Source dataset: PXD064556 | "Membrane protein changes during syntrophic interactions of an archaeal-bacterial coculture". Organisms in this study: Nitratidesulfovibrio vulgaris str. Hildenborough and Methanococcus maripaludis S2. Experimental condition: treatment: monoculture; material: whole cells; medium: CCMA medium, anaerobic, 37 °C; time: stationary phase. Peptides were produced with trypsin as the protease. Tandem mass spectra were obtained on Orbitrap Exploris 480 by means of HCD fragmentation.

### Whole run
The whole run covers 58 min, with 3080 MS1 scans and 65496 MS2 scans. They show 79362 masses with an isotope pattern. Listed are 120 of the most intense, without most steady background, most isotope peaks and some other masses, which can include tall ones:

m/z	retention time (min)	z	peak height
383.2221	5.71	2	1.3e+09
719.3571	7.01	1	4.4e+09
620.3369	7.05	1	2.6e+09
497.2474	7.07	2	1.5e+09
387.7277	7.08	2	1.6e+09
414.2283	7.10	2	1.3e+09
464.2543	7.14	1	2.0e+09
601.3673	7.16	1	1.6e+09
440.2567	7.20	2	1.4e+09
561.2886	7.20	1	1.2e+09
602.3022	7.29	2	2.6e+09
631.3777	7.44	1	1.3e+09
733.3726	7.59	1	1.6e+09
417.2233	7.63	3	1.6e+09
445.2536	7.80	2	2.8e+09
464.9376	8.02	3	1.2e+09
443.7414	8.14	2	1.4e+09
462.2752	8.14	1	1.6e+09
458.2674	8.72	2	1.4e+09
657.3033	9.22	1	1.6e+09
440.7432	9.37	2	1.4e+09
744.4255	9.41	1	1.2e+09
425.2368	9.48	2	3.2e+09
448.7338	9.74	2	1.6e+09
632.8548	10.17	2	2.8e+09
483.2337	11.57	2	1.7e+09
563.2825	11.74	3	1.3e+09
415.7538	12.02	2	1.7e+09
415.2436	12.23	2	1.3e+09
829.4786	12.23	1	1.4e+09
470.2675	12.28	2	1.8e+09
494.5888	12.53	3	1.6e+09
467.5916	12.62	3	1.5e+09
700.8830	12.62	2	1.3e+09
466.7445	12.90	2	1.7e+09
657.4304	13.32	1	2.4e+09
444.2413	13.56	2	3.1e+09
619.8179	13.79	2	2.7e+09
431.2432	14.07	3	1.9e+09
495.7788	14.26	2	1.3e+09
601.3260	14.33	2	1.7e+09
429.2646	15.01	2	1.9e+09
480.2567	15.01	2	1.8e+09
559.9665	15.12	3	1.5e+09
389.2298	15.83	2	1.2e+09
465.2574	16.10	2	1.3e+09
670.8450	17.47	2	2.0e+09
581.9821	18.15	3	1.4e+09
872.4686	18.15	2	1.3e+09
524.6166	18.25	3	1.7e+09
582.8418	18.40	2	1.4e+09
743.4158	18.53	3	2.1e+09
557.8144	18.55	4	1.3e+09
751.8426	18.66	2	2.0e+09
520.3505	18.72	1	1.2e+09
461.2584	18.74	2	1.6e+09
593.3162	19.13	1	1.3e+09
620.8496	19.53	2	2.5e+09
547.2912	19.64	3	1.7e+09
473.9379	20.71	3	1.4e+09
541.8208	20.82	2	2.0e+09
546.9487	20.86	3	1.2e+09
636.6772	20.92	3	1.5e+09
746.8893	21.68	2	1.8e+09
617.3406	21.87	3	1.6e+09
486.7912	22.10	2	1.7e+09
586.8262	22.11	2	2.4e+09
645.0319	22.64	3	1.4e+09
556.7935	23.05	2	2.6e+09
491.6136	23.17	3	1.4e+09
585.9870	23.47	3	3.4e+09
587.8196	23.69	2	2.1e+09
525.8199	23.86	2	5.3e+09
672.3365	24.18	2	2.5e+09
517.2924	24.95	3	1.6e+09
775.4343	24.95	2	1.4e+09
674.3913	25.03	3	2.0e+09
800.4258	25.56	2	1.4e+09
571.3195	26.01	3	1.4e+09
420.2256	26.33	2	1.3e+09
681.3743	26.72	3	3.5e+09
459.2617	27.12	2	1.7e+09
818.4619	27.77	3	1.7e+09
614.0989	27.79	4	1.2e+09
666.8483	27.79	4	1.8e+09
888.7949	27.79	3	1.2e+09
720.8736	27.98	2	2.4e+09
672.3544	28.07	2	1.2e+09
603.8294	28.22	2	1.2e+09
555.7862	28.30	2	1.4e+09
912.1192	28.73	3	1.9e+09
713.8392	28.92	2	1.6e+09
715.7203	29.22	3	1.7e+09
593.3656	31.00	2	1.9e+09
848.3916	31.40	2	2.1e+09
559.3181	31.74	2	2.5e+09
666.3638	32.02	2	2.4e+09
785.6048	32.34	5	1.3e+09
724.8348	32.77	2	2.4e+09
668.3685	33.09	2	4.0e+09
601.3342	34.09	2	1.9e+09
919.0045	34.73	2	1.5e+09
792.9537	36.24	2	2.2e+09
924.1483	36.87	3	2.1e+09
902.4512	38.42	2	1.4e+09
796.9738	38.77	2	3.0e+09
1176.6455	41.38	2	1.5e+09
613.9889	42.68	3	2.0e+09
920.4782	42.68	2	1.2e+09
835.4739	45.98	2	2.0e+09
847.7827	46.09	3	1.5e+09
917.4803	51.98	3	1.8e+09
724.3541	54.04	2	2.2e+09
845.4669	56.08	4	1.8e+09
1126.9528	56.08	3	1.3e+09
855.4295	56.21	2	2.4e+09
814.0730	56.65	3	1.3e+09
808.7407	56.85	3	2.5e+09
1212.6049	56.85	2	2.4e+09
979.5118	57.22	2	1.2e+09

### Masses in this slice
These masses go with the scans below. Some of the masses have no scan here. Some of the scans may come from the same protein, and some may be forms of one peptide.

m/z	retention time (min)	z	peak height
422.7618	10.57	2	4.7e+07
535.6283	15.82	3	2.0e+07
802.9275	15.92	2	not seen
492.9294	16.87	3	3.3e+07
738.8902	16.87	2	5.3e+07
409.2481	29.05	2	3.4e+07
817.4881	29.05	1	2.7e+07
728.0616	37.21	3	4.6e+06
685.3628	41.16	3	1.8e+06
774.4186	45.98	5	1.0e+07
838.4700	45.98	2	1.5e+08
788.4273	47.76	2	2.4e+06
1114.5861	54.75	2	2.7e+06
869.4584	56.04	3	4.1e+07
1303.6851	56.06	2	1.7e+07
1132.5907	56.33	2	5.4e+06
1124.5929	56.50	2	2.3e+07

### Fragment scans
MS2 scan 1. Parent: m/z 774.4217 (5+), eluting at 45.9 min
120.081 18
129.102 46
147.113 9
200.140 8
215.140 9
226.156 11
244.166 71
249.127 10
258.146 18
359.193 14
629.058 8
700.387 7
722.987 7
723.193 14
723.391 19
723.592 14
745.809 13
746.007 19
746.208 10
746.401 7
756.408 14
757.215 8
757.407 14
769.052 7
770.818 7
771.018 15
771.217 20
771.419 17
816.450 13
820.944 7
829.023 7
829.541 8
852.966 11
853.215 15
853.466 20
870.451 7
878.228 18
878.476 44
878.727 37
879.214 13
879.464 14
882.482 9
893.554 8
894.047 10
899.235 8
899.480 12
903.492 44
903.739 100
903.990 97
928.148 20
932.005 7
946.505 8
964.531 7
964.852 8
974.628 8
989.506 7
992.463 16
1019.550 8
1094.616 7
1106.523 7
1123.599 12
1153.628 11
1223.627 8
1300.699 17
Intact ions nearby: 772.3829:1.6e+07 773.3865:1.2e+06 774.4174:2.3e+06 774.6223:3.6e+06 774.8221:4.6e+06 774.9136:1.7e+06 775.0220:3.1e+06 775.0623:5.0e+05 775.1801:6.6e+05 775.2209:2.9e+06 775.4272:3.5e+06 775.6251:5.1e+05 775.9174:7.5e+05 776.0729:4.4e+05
Rank 1: none found

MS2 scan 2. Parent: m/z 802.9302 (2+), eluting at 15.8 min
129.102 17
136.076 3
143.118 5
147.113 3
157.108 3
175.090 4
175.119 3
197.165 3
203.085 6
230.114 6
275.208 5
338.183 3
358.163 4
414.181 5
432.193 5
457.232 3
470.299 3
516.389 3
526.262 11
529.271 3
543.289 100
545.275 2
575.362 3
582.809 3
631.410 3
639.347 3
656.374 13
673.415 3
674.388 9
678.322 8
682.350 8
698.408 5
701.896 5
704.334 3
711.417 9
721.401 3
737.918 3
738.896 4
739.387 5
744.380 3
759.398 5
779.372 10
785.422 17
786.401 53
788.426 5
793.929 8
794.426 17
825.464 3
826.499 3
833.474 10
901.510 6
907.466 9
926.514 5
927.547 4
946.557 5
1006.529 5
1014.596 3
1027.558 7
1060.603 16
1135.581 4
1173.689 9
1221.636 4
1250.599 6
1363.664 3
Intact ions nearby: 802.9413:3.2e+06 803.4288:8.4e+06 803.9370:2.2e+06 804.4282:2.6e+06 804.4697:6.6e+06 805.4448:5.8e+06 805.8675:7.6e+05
Rank 1: KIIDEVKTPQDRY
Confidence: toss-up, 45%
Alternative assignments: KLIDEVKTPQDRY, toss-up, 45%
Protein: DUF211 domain-containing protein (MMP0429, Q6M042)
Fragment assignments for the leading candidate: precursor-NH3++ = 794.426, y6 = 779.372, y7 = 907.466, y11++ = 682.350, y5 = 678.322, precursor-H2O++ = 793.929, y10 = 1250.599, b6 = 698.408, y8 = 1006.529, int. IDE = 358.163, y12++ = 738.896, b8 = 927.547, y9 = 1135.581, y11 = 1363.664, y2 = 338.183, Imm-Y = 136.076, int. IDEV = 457.232, b4 = 470.299, b7 = 826.499

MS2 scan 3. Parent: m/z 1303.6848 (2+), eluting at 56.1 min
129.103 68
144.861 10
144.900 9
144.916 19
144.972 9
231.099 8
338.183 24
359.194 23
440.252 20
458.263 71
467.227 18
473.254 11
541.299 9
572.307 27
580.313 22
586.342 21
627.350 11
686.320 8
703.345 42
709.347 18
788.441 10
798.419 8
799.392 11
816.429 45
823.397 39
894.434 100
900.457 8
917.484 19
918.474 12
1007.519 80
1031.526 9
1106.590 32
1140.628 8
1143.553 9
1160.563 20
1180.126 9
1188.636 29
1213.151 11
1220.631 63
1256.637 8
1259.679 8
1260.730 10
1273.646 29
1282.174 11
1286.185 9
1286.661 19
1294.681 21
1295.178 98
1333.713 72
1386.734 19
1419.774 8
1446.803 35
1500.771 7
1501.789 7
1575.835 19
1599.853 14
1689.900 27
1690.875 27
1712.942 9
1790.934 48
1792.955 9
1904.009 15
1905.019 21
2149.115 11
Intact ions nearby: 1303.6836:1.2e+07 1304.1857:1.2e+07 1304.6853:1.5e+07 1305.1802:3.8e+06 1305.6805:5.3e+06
Rank 1: TEKVNMLTNEILNVIANELERY
Confidence: near certain, 99%
Protein: Transcription factor CBF/NF-Y/archaeal histone:Histone-fold/TFIID-TAF/NF-Y domain (MMP1015, Q6LYH6)
Fragment assignments: y7 = 894.434, precursor-NH3++ = 1295.178, y8 = 1007.519, y11 = 1333.713, b4 = 458.263, y10 = 1220.631, y15 = 1790.934, b7 = 816.429, b6 = 703.345, y6 = 823.397, y12 = 1446.803, y9 = 1106.590, b11 = 1273.646, y20++ = 1188.636, y14 = 1689.900, b5 = 572.307, y2 = 338.183, b3 = 359.194, y4 = 580.313, y16 M+1 = 1905.019, precursor-H2O++ = 1294.681, b10 = 1160.563, b4-H2O = 440.252, y13 = 1575.835, b12 = 1386.734, b8 = 917.484, y5 = 709.347, y3 = 467.227, y16 = 1904.009, b14 = 1599.853, y18 = 2149.115, b7-NH3 = 799.392, int. KVNM = 473.254, b21++ = 1213.151, a7 = 788.441, b9 = 1031.526, y20-NH3++ = 1180.126, b10-NH3 = 1143.553, b15 = 1712.942, b7-H2O = 798.419, b2 = 231.099, b8-NH3 = 900.457, b11-NH3 = 1256.637, b6-NH3 = 686.320, b13 = 1500.771

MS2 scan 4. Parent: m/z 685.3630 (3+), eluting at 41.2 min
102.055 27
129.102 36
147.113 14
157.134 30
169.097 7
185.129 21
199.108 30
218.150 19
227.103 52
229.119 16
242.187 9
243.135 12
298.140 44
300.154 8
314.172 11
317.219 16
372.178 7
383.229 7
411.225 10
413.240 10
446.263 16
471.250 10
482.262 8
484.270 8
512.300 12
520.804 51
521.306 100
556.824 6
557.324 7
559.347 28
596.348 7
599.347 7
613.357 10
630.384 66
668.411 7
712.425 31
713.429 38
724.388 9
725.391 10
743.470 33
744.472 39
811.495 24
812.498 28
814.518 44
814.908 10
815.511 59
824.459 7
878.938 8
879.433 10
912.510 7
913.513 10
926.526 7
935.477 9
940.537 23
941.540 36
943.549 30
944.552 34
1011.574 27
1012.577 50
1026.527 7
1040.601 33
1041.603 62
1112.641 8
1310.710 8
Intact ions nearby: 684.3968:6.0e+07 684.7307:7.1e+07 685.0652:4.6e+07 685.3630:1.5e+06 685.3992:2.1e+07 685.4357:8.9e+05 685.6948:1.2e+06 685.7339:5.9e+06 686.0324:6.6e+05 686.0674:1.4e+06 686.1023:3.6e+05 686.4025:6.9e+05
Rank 1: AIIESMNGVIHSIDEVAAGK
Confidence: toss-up, 60%
Alternative assignments: other, toss-up, 40%
Protein: DUF211 domain-containing protein (MMP0429, Q6M042), if the peptide is right
Fragment assignments: y1-H2O = 129.102, a2 = 157.134, Imm-E = 102.055, b2 = 185.129, y1 = 147.113, y17++ M+1 = 879.433, y18++ = 935.477, y17++ = 878.938, y10 = 1026.527
Another precursor seems to contribute: LKIEEVVEAPEAIALEVAK/3 at m/z 684.40, with y2 = 218.150, b2 = 242.187, y3 = 317.219, y4 = 446.263, y5 = 559.347, b5 = 613.357, y6 = 630.384, b6 = 712.425, y7 = 743.470, b7 = 811.495, b8 = 940.537, y9 = 943.549, b9 = 1011.574, y10 = 1040.601

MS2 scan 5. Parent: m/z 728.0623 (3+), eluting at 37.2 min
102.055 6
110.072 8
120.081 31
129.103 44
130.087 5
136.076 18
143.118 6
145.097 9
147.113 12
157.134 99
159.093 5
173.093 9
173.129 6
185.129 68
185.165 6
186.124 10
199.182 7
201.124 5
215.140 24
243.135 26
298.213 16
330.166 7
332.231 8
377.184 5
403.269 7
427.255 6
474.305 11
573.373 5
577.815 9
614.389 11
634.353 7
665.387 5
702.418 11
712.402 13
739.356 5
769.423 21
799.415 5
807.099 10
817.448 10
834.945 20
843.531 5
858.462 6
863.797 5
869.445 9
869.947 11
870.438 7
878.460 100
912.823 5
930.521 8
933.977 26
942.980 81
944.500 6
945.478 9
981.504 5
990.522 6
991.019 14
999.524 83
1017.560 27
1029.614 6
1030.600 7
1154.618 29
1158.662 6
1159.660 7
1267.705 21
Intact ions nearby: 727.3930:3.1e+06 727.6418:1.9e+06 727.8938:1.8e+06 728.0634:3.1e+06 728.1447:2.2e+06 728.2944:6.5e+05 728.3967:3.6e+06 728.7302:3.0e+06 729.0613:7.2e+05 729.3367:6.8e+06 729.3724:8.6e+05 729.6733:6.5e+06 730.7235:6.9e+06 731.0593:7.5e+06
Rank 1: AIIESMNGVIHSIDEVAAGKK
Confidence: near certain, 99%
Protein: DUF211 domain-containing protein (MMP0429, Q6M042)
Fragment assignments: y17++ = 878.460, a2 = 157.134, y19++ = 999.524, y18++ = 942.980, b2 = 185.129, y1-H2O = 129.103, y11 = 1154.618, y10 = 1017.560, y18-H2O++ = 933.977, int. IE = 243.135, int. IE-CO = 215.140, y12 = 1267.705, y15++ = 769.423, y16++ = 834.945, b3 = 298.213, y19-NH3++ = 991.019, y14++ = 712.402, y1 = 147.113, y17-NH3++ = 869.947, y7 = 702.418, y5 = 474.305, y8 = 817.448, int. GK = 186.124, y11++ = 577.815, b19-H2O++ = 945.478, y3 = 332.231, y9 = 930.521, Imm-H = 110.072, y12++ = 634.353, int. IES = 330.166, y4 = 403.269, Imm-E = 102.055, b4 = 427.255, y19-H2O++ = 990.522, int. SI-CO = 173.129, int. SI = 201.124, y6 = 573.373, y1-NH3 = 130.087

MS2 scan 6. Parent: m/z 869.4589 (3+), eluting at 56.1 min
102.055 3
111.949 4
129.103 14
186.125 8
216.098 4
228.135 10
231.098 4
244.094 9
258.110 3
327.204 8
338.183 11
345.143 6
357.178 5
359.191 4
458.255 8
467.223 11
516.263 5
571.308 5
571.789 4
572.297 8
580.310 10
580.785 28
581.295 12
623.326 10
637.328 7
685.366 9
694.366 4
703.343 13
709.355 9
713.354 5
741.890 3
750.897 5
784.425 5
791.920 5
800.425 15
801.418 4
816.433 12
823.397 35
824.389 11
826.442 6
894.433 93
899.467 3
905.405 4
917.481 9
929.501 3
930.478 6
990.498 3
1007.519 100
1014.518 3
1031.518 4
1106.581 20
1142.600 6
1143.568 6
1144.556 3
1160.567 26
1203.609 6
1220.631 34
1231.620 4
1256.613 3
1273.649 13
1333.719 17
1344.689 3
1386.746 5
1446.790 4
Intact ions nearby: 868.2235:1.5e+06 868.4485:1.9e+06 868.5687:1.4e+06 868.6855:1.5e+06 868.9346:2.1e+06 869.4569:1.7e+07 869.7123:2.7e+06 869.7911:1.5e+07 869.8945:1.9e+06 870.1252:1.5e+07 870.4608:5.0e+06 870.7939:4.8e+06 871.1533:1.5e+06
Same neutral mass as scan 3, in a different charge state and at about the same time. The peaks in common include scan 3's y5, y6, y7, y8, y9, y10, y11 and y12.
Rank 1: TEKVNMLTNEILNVIANELERY
Confidence: near certain, 99%
Protein: Transcription factor CBF/NF-Y/archaeal histone:Histone-fold/TFIID-TAF/NF-Y domain (MMP1015, Q6LYH6)
Fragment assignments: y8 = 1007.519, y7 = 894.433, y6 = 823.397, y10 = 1220.631, b10++ = 580.785, b10 = 1160.567, y9 = 1106.581, y11 = 1333.719, b14++ = 800.425, b11 = 1273.649, b6 = 703.343, b7 = 816.433, y2 = 338.183, y3 = 467.223, y4 = 580.310, int. LN = 228.135, b12-NH3++ = 685.366, int. NE = 244.094, y5 = 709.355, b8 = 917.481, b5 = 572.297, int. LNV = 327.204, b4 = 458.255, b11++ = 637.328, y10-NH3 = 1203.609, int. TNE = 345.143, b14-NH3++ = 791.920, int. NEI = 357.178, b12 = 1386.746, b13++ = 750.897, b9++ = 516.263, b9 = 1031.518, b2 = 231.098, b3 = 359.191, b10-H2O++ = 571.789, y12 = 1446.790, int. TN = 216.098, y8-NH3 = 990.498, b8-H2O = 899.467, Imm-E = 102.055, b11-NH3 = 1256.613, b13-H2O++ = 741.890

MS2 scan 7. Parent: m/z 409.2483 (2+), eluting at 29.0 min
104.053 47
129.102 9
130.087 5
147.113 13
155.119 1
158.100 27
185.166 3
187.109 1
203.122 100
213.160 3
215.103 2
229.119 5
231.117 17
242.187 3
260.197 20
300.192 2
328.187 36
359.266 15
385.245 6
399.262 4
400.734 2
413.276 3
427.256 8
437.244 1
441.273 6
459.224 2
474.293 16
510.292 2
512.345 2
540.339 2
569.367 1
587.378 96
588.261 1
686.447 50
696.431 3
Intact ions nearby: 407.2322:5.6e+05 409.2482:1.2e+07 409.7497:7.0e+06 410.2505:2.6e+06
Rank 1: MVLDVLK
Confidence: near certain, 99%
Protein: DUF211 domain-containing protein (MMP0429, Q6M042)
Fragment assignments: a2 = 203.122, y5 = 587.378, y6 = 686.447, Imm-M = 104.053, int. VLD = 328.187, y2 = 260.197, b2 = 231.117, y4 = 474.293, y3 = 359.266, y1 = 147.113, y1-H2O = 129.102, int. VLDV = 427.256, int. LDVL = 441.273, y1-NH3 = 130.087, int. LD = 229.119, int. VL = 213.160, int. VL-CO = 185.166, y2-H2O = 242.187, b4 = 459.224, int. DV = 215.103, precursor-NH3++ = 400.734, int. DV-CO = 187.109, y5-H2O = 569.367

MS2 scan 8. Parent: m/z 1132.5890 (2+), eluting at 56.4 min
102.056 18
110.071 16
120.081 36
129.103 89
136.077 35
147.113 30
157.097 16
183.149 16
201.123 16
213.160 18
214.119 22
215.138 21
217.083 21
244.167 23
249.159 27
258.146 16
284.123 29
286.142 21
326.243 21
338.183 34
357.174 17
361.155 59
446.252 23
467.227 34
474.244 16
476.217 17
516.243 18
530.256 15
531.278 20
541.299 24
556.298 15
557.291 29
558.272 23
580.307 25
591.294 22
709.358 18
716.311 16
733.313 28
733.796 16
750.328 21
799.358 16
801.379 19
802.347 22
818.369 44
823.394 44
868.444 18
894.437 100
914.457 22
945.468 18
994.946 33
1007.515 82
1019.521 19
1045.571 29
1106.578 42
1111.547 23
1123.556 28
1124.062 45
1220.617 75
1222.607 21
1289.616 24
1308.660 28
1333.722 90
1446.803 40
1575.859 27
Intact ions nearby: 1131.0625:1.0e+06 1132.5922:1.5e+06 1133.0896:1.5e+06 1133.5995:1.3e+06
Relative to scan 6, the neutral mass is about 342.19 Da lighter. Shared peaks include scan 6's y5, y6, y7, y8, y9, y10, y11 and y12. Shifted by that mass: scan 6's b6 to 361.155 (b3 here), b7 to 474.244 (b4 here), b10 to 818.369 (b7 here).
Rank 1: VNM(+15.99)LTNEILNVIANELERY
Confidence: near certain, 99%
Protein: Transcription factor CBF/NF-Y/archaeal histone:Histone-fold/TFIID-TAF/NF-Y domain (MMP1015, Q6LYH6)
Fragment assignments: y7 = 894.437, y11 = 1333.722, y8 = 1007.515, y10 = 1220.617, b3 = 361.155, precursor-NH3++ = 1124.062, y6 = 823.394, b7 = 818.369, y9 = 1106.578, y12 = 1446.803, Imm-Y = 136.077, y2 = 338.183, y3 = 467.227, precursor-H2O++ = 1123.556, y13 = 1575.859, y4 = 580.307, b2 = 214.119, int. LT = 215.138, y5 = 709.358, int. VI = 213.160, Imm-E = 102.056, int. NM(+15.99)LT = 476.217, b4 = 474.244

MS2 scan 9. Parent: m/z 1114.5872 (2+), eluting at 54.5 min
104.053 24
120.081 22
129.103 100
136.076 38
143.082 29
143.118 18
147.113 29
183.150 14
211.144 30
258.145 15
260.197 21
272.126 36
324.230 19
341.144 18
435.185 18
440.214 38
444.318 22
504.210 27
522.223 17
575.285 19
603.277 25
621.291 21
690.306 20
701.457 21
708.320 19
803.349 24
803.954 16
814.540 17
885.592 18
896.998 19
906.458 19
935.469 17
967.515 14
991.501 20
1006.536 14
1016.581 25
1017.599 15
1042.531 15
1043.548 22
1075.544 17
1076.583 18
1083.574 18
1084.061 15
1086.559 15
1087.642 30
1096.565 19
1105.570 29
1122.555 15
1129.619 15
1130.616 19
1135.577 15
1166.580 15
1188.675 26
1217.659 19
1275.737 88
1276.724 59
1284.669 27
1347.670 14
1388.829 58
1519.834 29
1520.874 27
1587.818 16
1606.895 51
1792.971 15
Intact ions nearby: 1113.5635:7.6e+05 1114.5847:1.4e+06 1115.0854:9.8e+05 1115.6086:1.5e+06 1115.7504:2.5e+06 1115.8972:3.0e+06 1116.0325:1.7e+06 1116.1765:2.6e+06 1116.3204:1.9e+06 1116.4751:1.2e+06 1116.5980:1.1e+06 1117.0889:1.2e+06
Rank 1: none found

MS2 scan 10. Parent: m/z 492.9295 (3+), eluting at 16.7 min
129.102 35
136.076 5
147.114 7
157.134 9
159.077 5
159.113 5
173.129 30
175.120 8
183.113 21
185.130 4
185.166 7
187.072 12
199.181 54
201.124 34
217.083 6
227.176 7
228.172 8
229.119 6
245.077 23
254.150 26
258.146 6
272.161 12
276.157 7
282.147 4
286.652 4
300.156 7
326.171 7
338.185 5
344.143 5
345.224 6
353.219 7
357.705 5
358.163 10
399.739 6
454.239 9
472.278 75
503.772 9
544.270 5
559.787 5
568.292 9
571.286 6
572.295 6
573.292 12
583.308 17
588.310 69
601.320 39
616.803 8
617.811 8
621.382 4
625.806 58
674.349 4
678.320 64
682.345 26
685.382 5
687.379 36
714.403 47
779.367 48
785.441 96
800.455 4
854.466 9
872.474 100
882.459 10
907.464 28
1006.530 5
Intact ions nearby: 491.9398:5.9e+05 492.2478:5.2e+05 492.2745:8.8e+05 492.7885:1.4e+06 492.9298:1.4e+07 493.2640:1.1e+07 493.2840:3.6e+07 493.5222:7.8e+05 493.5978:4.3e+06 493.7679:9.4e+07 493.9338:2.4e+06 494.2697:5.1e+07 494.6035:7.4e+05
Rank 1: IIDEVKTPQDRY
Confidence: toss-up, 50%
Alternative assignments: LIDEVKTPQDRY, toss-up, 50%
Protein: DUF211 domain-containing protein (MMP0429, Q6M042)
Fragment assignments for the leading candidate: y5 = 678.320, y10++ = 625.806, a2 = 199.181, y6 = 779.367, y7 = 907.464, y11++ = 682.345, int. IDE = 358.163, y9++ = 568.292, y7++ = 454.239, y8++ = 503.772, y10-H2O++ = 616.803, b2 = 227.176, y8 = 1006.530, y2 = 338.185, Imm-Y = 136.076, y9-NH3++ = 559.787
Another precursor seems to contribute: LSAIEPVEK/2 at m/z 493.28, with y1 = 147.114, b2 = 201.124, b3 = 272.161, y2 = 276.157, y4 = 472.278, y5 = 601.320, y6 = 714.403, y7 = 785.441, y8 = 872.474

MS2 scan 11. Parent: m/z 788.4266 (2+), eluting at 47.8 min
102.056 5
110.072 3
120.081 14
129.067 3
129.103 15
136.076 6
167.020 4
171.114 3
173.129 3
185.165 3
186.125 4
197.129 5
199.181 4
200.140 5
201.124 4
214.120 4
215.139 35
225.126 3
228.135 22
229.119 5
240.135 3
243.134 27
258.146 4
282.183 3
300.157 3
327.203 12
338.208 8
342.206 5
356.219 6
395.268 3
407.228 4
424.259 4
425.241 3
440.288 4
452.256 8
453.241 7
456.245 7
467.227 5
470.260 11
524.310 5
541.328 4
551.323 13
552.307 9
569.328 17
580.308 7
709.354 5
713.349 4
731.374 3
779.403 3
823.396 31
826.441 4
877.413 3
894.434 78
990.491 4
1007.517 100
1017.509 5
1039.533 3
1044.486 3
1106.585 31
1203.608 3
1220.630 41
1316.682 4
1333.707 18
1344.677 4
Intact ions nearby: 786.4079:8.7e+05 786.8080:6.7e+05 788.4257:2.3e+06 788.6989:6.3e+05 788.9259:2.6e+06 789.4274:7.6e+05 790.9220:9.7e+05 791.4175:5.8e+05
Against scan 6, this peptide measures about 1030.52 Da lighter. Recurring here: that scan's y4, y5, y6, y7, y8, y9, y10 and y11. Moved by the same mass: scan 6's b11 to 243.134 (b2 here).
Rank 1: EILNVIANELERY
Confidence: near certain, 99%
Protein: Transcription factor CBF/NF-Y/archaeal histone:Histone-fold/TFIID-TAF/NF-Y domain (MMP1015, Q6LYH6)
Fragment assignments: y8 = 1007.517, y7 = 894.434, y10 = 1220.630, a2 = 215.139, y6 = 823.396, y9 = 1106.585, b2 = 243.134, int. LN = 228.135, y11 = 1333.707, b5 = 569.328, b5-H2O = 551.323, int. LNV = 327.203, b4 = 470.260, b5-NH3 = 552.307, b4-H2O = 452.256, b3-H2O = 338.208, y4 = 580.308, b3 = 356.219, Imm-Y = 136.076, a1 = 102.056, y5 = 709.354, y3 = 467.227, int. LN-CO = 200.140, int. NV = 214.120, int. NV-CO = 186.125, y8-NH3 = 990.491, y11-NH3 = 1316.682, int. ILNV = 440.288, b2-H2O = 225.126, y10-NH3 = 1203.608, y7-NH3 = 877.413

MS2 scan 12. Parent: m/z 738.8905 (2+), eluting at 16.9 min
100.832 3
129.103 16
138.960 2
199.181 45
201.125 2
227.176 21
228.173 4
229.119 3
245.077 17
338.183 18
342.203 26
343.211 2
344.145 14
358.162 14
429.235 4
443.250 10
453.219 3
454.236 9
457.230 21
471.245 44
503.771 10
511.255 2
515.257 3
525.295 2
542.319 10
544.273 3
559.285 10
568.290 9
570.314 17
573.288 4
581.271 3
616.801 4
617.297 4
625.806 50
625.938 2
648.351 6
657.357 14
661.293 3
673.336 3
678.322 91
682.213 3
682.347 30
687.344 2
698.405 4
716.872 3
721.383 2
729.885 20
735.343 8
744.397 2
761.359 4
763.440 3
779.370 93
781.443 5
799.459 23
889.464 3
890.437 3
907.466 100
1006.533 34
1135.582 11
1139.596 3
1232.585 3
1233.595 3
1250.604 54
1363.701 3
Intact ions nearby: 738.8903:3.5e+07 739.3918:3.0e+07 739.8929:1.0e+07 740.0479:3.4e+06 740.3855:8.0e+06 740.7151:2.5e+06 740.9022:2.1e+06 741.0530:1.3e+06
Rank 1: IIDEVKTPQDRY
Confidence: toss-up, 50%
Alternative assignments: LIDEVKTPQDRY, toss-up, 50%
Protein: DUF211 domain-containing protein (MMP0429, Q6M042)
Fragment assignments for the leading candidate: y7 = 907.466, y6 = 779.370, y5 = 678.322, y10 = 1250.604, y10++ = 625.806, a2 = 199.181, b4 = 471.245, y8 = 1006.533, y11++ = 682.347, b3 = 342.203, b7 = 799.459, int. IDEV = 457.230, b2 = 227.176, precursor-H2O++ = 729.885, y2 = 338.183, b5 = 570.314, int. DE = 245.077, int. DEV = 344.145, int. IDE = 358.162, y9 = 1135.582, y9-H2O++ = 559.285, a4 = 443.250, a5 = 542.319, y8++ = 503.771, y9++ = 568.290, y7++ = 454.236, b11++ = 648.351, b7-H2O = 781.443, y6-H2O = 761.359, int. VK = 228.173, y10-NH3++ = 617.297, y10-H2O++ = 616.801, b6 = 698.405, int. ID = 229.119, y7-NH3 = 890.437, y10-H2O M+1 = 1233.595, y4 = 581.271, b10 = 1139.596, y11-H2O++ = 673.336, y5-NH3 = 661.293, y10-H2O = 1232.585, y11 = 1363.701, int. ID-CO = 201.125

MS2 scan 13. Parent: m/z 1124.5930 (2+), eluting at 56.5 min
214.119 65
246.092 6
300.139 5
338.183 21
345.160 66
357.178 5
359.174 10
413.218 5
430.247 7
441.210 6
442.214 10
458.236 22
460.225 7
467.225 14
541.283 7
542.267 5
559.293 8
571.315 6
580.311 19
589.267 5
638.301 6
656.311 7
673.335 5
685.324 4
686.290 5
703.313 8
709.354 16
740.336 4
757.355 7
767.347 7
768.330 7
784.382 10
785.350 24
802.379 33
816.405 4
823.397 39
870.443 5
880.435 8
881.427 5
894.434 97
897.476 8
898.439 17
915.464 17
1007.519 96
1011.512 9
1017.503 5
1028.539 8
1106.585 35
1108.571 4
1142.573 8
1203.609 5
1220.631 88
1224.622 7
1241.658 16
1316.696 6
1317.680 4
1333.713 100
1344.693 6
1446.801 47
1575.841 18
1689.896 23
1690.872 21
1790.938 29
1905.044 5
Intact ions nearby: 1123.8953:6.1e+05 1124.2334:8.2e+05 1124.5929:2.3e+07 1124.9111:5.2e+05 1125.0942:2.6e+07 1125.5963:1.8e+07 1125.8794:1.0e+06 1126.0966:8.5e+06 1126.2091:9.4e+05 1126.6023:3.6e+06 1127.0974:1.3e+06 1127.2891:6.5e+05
Relative to scan 8, the neutral mass is about 15.99 Da lighter. The peaks in common include that scan's y6, y7, y8, y9, y10, y11, y12 and y13. Moved by the same mass: scan 8's b3 to 345.160, b7 to 802.379.
Rank 1: VNMLTNEILNVIANELERY
Confidence: near certain, 99%
Protein: Transcription factor CBF/NF-Y/archaeal histone:Histone-fold/TFIID-TAF/NF-Y domain (MMP1015, Q6LYH6)
Fragment assignments: y11 = 1333.713, y7 = 894.434, y8 = 1007.519, y10 = 1220.631, b3 = 345.160, b2 = 214.119, y12 = 1446.801, y6 = 823.397, y9 = 1106.585, b7 = 802.379, y15 = 1790.938, b7-NH3 = 785.350, y14 = 1689.896, y2 = 338.183, y4 = 580.311, y13 = 1575.841, b8-NH3 = 898.439, b8 = 915.464, y5 = 709.354, b11 = 1241.658, y3 = 467.225, int. NML = 359.174, b9-NH3 = 1011.512, b5 = 559.293, b9 = 1028.539, int. NMLT = 460.225, b5-H2O = 541.283, b6-NH3 = 656.311, b11-NH3 = 1224.622, y11-NH3 = 1316.696, int. NM = 246.092, b5-NH3 = 542.267, y10-NH3 = 1203.609, b6 = 673.335, int. NEI = 357.178

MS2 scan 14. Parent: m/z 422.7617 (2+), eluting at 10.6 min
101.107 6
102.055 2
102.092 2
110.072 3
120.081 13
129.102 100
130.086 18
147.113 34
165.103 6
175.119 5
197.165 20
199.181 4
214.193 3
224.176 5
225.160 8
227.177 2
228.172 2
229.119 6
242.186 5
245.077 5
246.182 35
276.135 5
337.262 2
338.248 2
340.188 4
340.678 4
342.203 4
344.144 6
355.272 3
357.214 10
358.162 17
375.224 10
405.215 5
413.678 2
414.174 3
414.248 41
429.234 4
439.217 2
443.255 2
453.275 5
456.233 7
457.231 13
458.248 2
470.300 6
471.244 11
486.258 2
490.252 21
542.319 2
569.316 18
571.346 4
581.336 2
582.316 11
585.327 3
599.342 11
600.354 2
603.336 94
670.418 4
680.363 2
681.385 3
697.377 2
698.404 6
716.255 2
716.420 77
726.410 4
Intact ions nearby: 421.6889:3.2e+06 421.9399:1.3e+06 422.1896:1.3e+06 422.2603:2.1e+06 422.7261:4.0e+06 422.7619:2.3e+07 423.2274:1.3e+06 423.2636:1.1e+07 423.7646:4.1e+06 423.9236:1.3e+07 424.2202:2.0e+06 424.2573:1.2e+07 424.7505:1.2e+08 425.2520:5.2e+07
Rank 1: KIIDEVK
Confidence: toss-up, 50%
Alternative assignments: KLIDEVK, toss-up, 50%
Protein: DUF211 domain-containing protein (MMP0429, Q6M042)
Fragment assignments for the leading candidate: y1-H2O = 129.102, y5 = 603.336, y6 = 716.420, precursor-NH3++ = 414.248, y2 = 246.182, y1 = 147.113, y4 = 490.252, y1-NH3 = 130.086, int. IDE = 358.162, int. IDEV = 457.231, b5-NH3 = 582.316, int. IIDE = 471.244, b5 = 599.342, y3-H2O = 357.214, y3 = 375.224, b2-NH3 = 225.160, b6 = 698.404, int. DEV = 344.144, a1 = 101.107, b4 = 470.300, int. ID = 229.119, b2 = 242.186, int. DE = 245.077, b2-H2O = 224.176, b4-NH3 = 453.275, a6 = 670.418, int. IID = 342.203, a5 = 571.346, int. II-CO = 199.181, b3 = 355.272, a2 = 214.193, b6-NH3 = 681.385, y5-H2O = 585.327, y2-H2O = 228.172, int. II = 227.177, b3-NH3 = 338.248, b5-H2O = 581.336, Imm-E = 102.055, b3-H2O = 337.262

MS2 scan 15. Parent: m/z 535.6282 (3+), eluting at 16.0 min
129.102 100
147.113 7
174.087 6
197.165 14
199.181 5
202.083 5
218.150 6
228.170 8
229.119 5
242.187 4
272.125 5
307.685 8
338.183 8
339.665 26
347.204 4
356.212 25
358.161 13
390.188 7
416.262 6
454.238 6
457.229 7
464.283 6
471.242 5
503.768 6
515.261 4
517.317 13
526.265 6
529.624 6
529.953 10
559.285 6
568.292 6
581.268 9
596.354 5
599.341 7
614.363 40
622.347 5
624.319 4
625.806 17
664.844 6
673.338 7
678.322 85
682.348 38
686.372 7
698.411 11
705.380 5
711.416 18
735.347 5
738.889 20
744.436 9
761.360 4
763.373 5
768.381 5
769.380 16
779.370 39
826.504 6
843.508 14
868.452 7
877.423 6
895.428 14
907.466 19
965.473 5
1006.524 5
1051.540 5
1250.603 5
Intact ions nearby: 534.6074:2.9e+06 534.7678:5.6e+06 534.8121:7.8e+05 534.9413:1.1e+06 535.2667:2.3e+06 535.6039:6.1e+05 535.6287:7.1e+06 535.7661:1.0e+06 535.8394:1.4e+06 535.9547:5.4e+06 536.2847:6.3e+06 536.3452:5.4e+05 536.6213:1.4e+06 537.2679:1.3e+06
Rank 1: KIIDEVKTPQDRY
Confidence: toss-up, 50%
Alternative assignments: KLIDEVKTPQDRY, toss-up, 50%
Protein: DUF211 domain-containing protein (MMP0429, Q6M042)
Fragment assignments for the leading candidate: y5 = 678.322, y6 = 779.370, y11++ = 682.348, y5++ = 339.665, y12++ = 738.889, y7 = 907.466, y10++ = 625.806, int. IDE = 358.161, b6 = 698.411, precursor-NH3+++ = 529.953, y4 = 581.268, int. VK = 228.170, y2 = 338.183, b5 = 599.341, y6++ = 390.188, y11-H2O++ = 673.338, int. IDEV = 457.229, y8++ = 503.768, b7 = 826.504, y9-H2O++ = 559.285, y9++ = 568.292, b8++ = 464.283, y7++ = 454.238, precursor-H2O+++ = 529.624, int. ID = 229.119, int. IIDE = 471.242, y8 = 1006.524, y10 = 1250.603, b2 = 242.187, y6-H2O = 761.360

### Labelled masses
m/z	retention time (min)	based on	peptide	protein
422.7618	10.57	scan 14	KIIDEVK (I or L uncertain)	DUF211 domain-containing protein (Q6M042)
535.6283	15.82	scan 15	KIIDEVKTPQDRY (I or L uncertain)	DUF211 domain-containing protein (Q6M042)
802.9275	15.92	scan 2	KIIDEVKTPQDRY (I or L uncertain)	DUF211 domain-containing protein (Q6M042)
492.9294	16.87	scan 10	IIDEVKTPQDRY (I or L uncertain)	DUF211 domain-containing protein (Q6M042)
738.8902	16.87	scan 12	IIDEVKTPQDRY (I or L uncertain)	DUF211 domain-containing protein (Q6M042)
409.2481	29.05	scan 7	MVLDVLK	DUF211 domain-containing protein (Q6M042)
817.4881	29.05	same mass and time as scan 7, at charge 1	MVLDVLK	DUF211 domain-containing protein (Q6M042)
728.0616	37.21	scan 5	AIIESMNGVIHSIDEVAAGKK	DUF211 domain-containing protein (Q6M042)
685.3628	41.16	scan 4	AIIESMNGVIHSIDEVAAGK (uncertain)	DUF211 domain-containing protein (Q6M042), if the peptide is right
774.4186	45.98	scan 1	no label	-
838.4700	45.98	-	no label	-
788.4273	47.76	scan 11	EILNVIANELERY	Transcription factor CBF/NF-Y/archaeal histone:Histone-fold/TFIID-TAF/NF-Y domain (Q6LYH6)
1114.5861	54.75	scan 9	no label	-
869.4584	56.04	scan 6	TEKVNMLTNEILNVIANELERY	Transcription factor CBF/NF-Y/archaeal histone:Histone-fold/TFIID-TAF/NF-Y domain (Q6LYH6)
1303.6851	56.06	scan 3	TEKVNMLTNEILNVIANELERY	Transcription factor CBF/NF-Y/archaeal histone:Histone-fold/TFIID-TAF/NF-Y domain (Q6LYH6)
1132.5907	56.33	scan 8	VNM(+15.99)LTNEILNVIANELERY	Transcription factor CBF/NF-Y/archaeal histone:Histone-fold/TFIID-TAF/NF-Y domain (Q6LYH6)
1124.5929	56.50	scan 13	VNMLTNEILNVIANELERY	Transcription factor CBF/NF-Y/archaeal histone:Histone-fold/TFIID-TAF/NF-Y domain (Q6LYH6)

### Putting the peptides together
- Scans 2, 5, 7, 10, 12, 14 and 15: 5 peptides of DUF211 domain-containing protein (MMP0429, Q6M042). These scans cover residues 7-13 and 65-97 of its 97 residues. Scan 4 may belong here too.
- Scans 3, 6, 8, 11 and 13: 3 peptides of Transcription factor CBF/NF-Y/archaeal histone:Histone-fold/TFIID-TAF/NF-Y domain (MMP1015, Q6LYH6). These scans cover residues 91-112 of its 112 residues.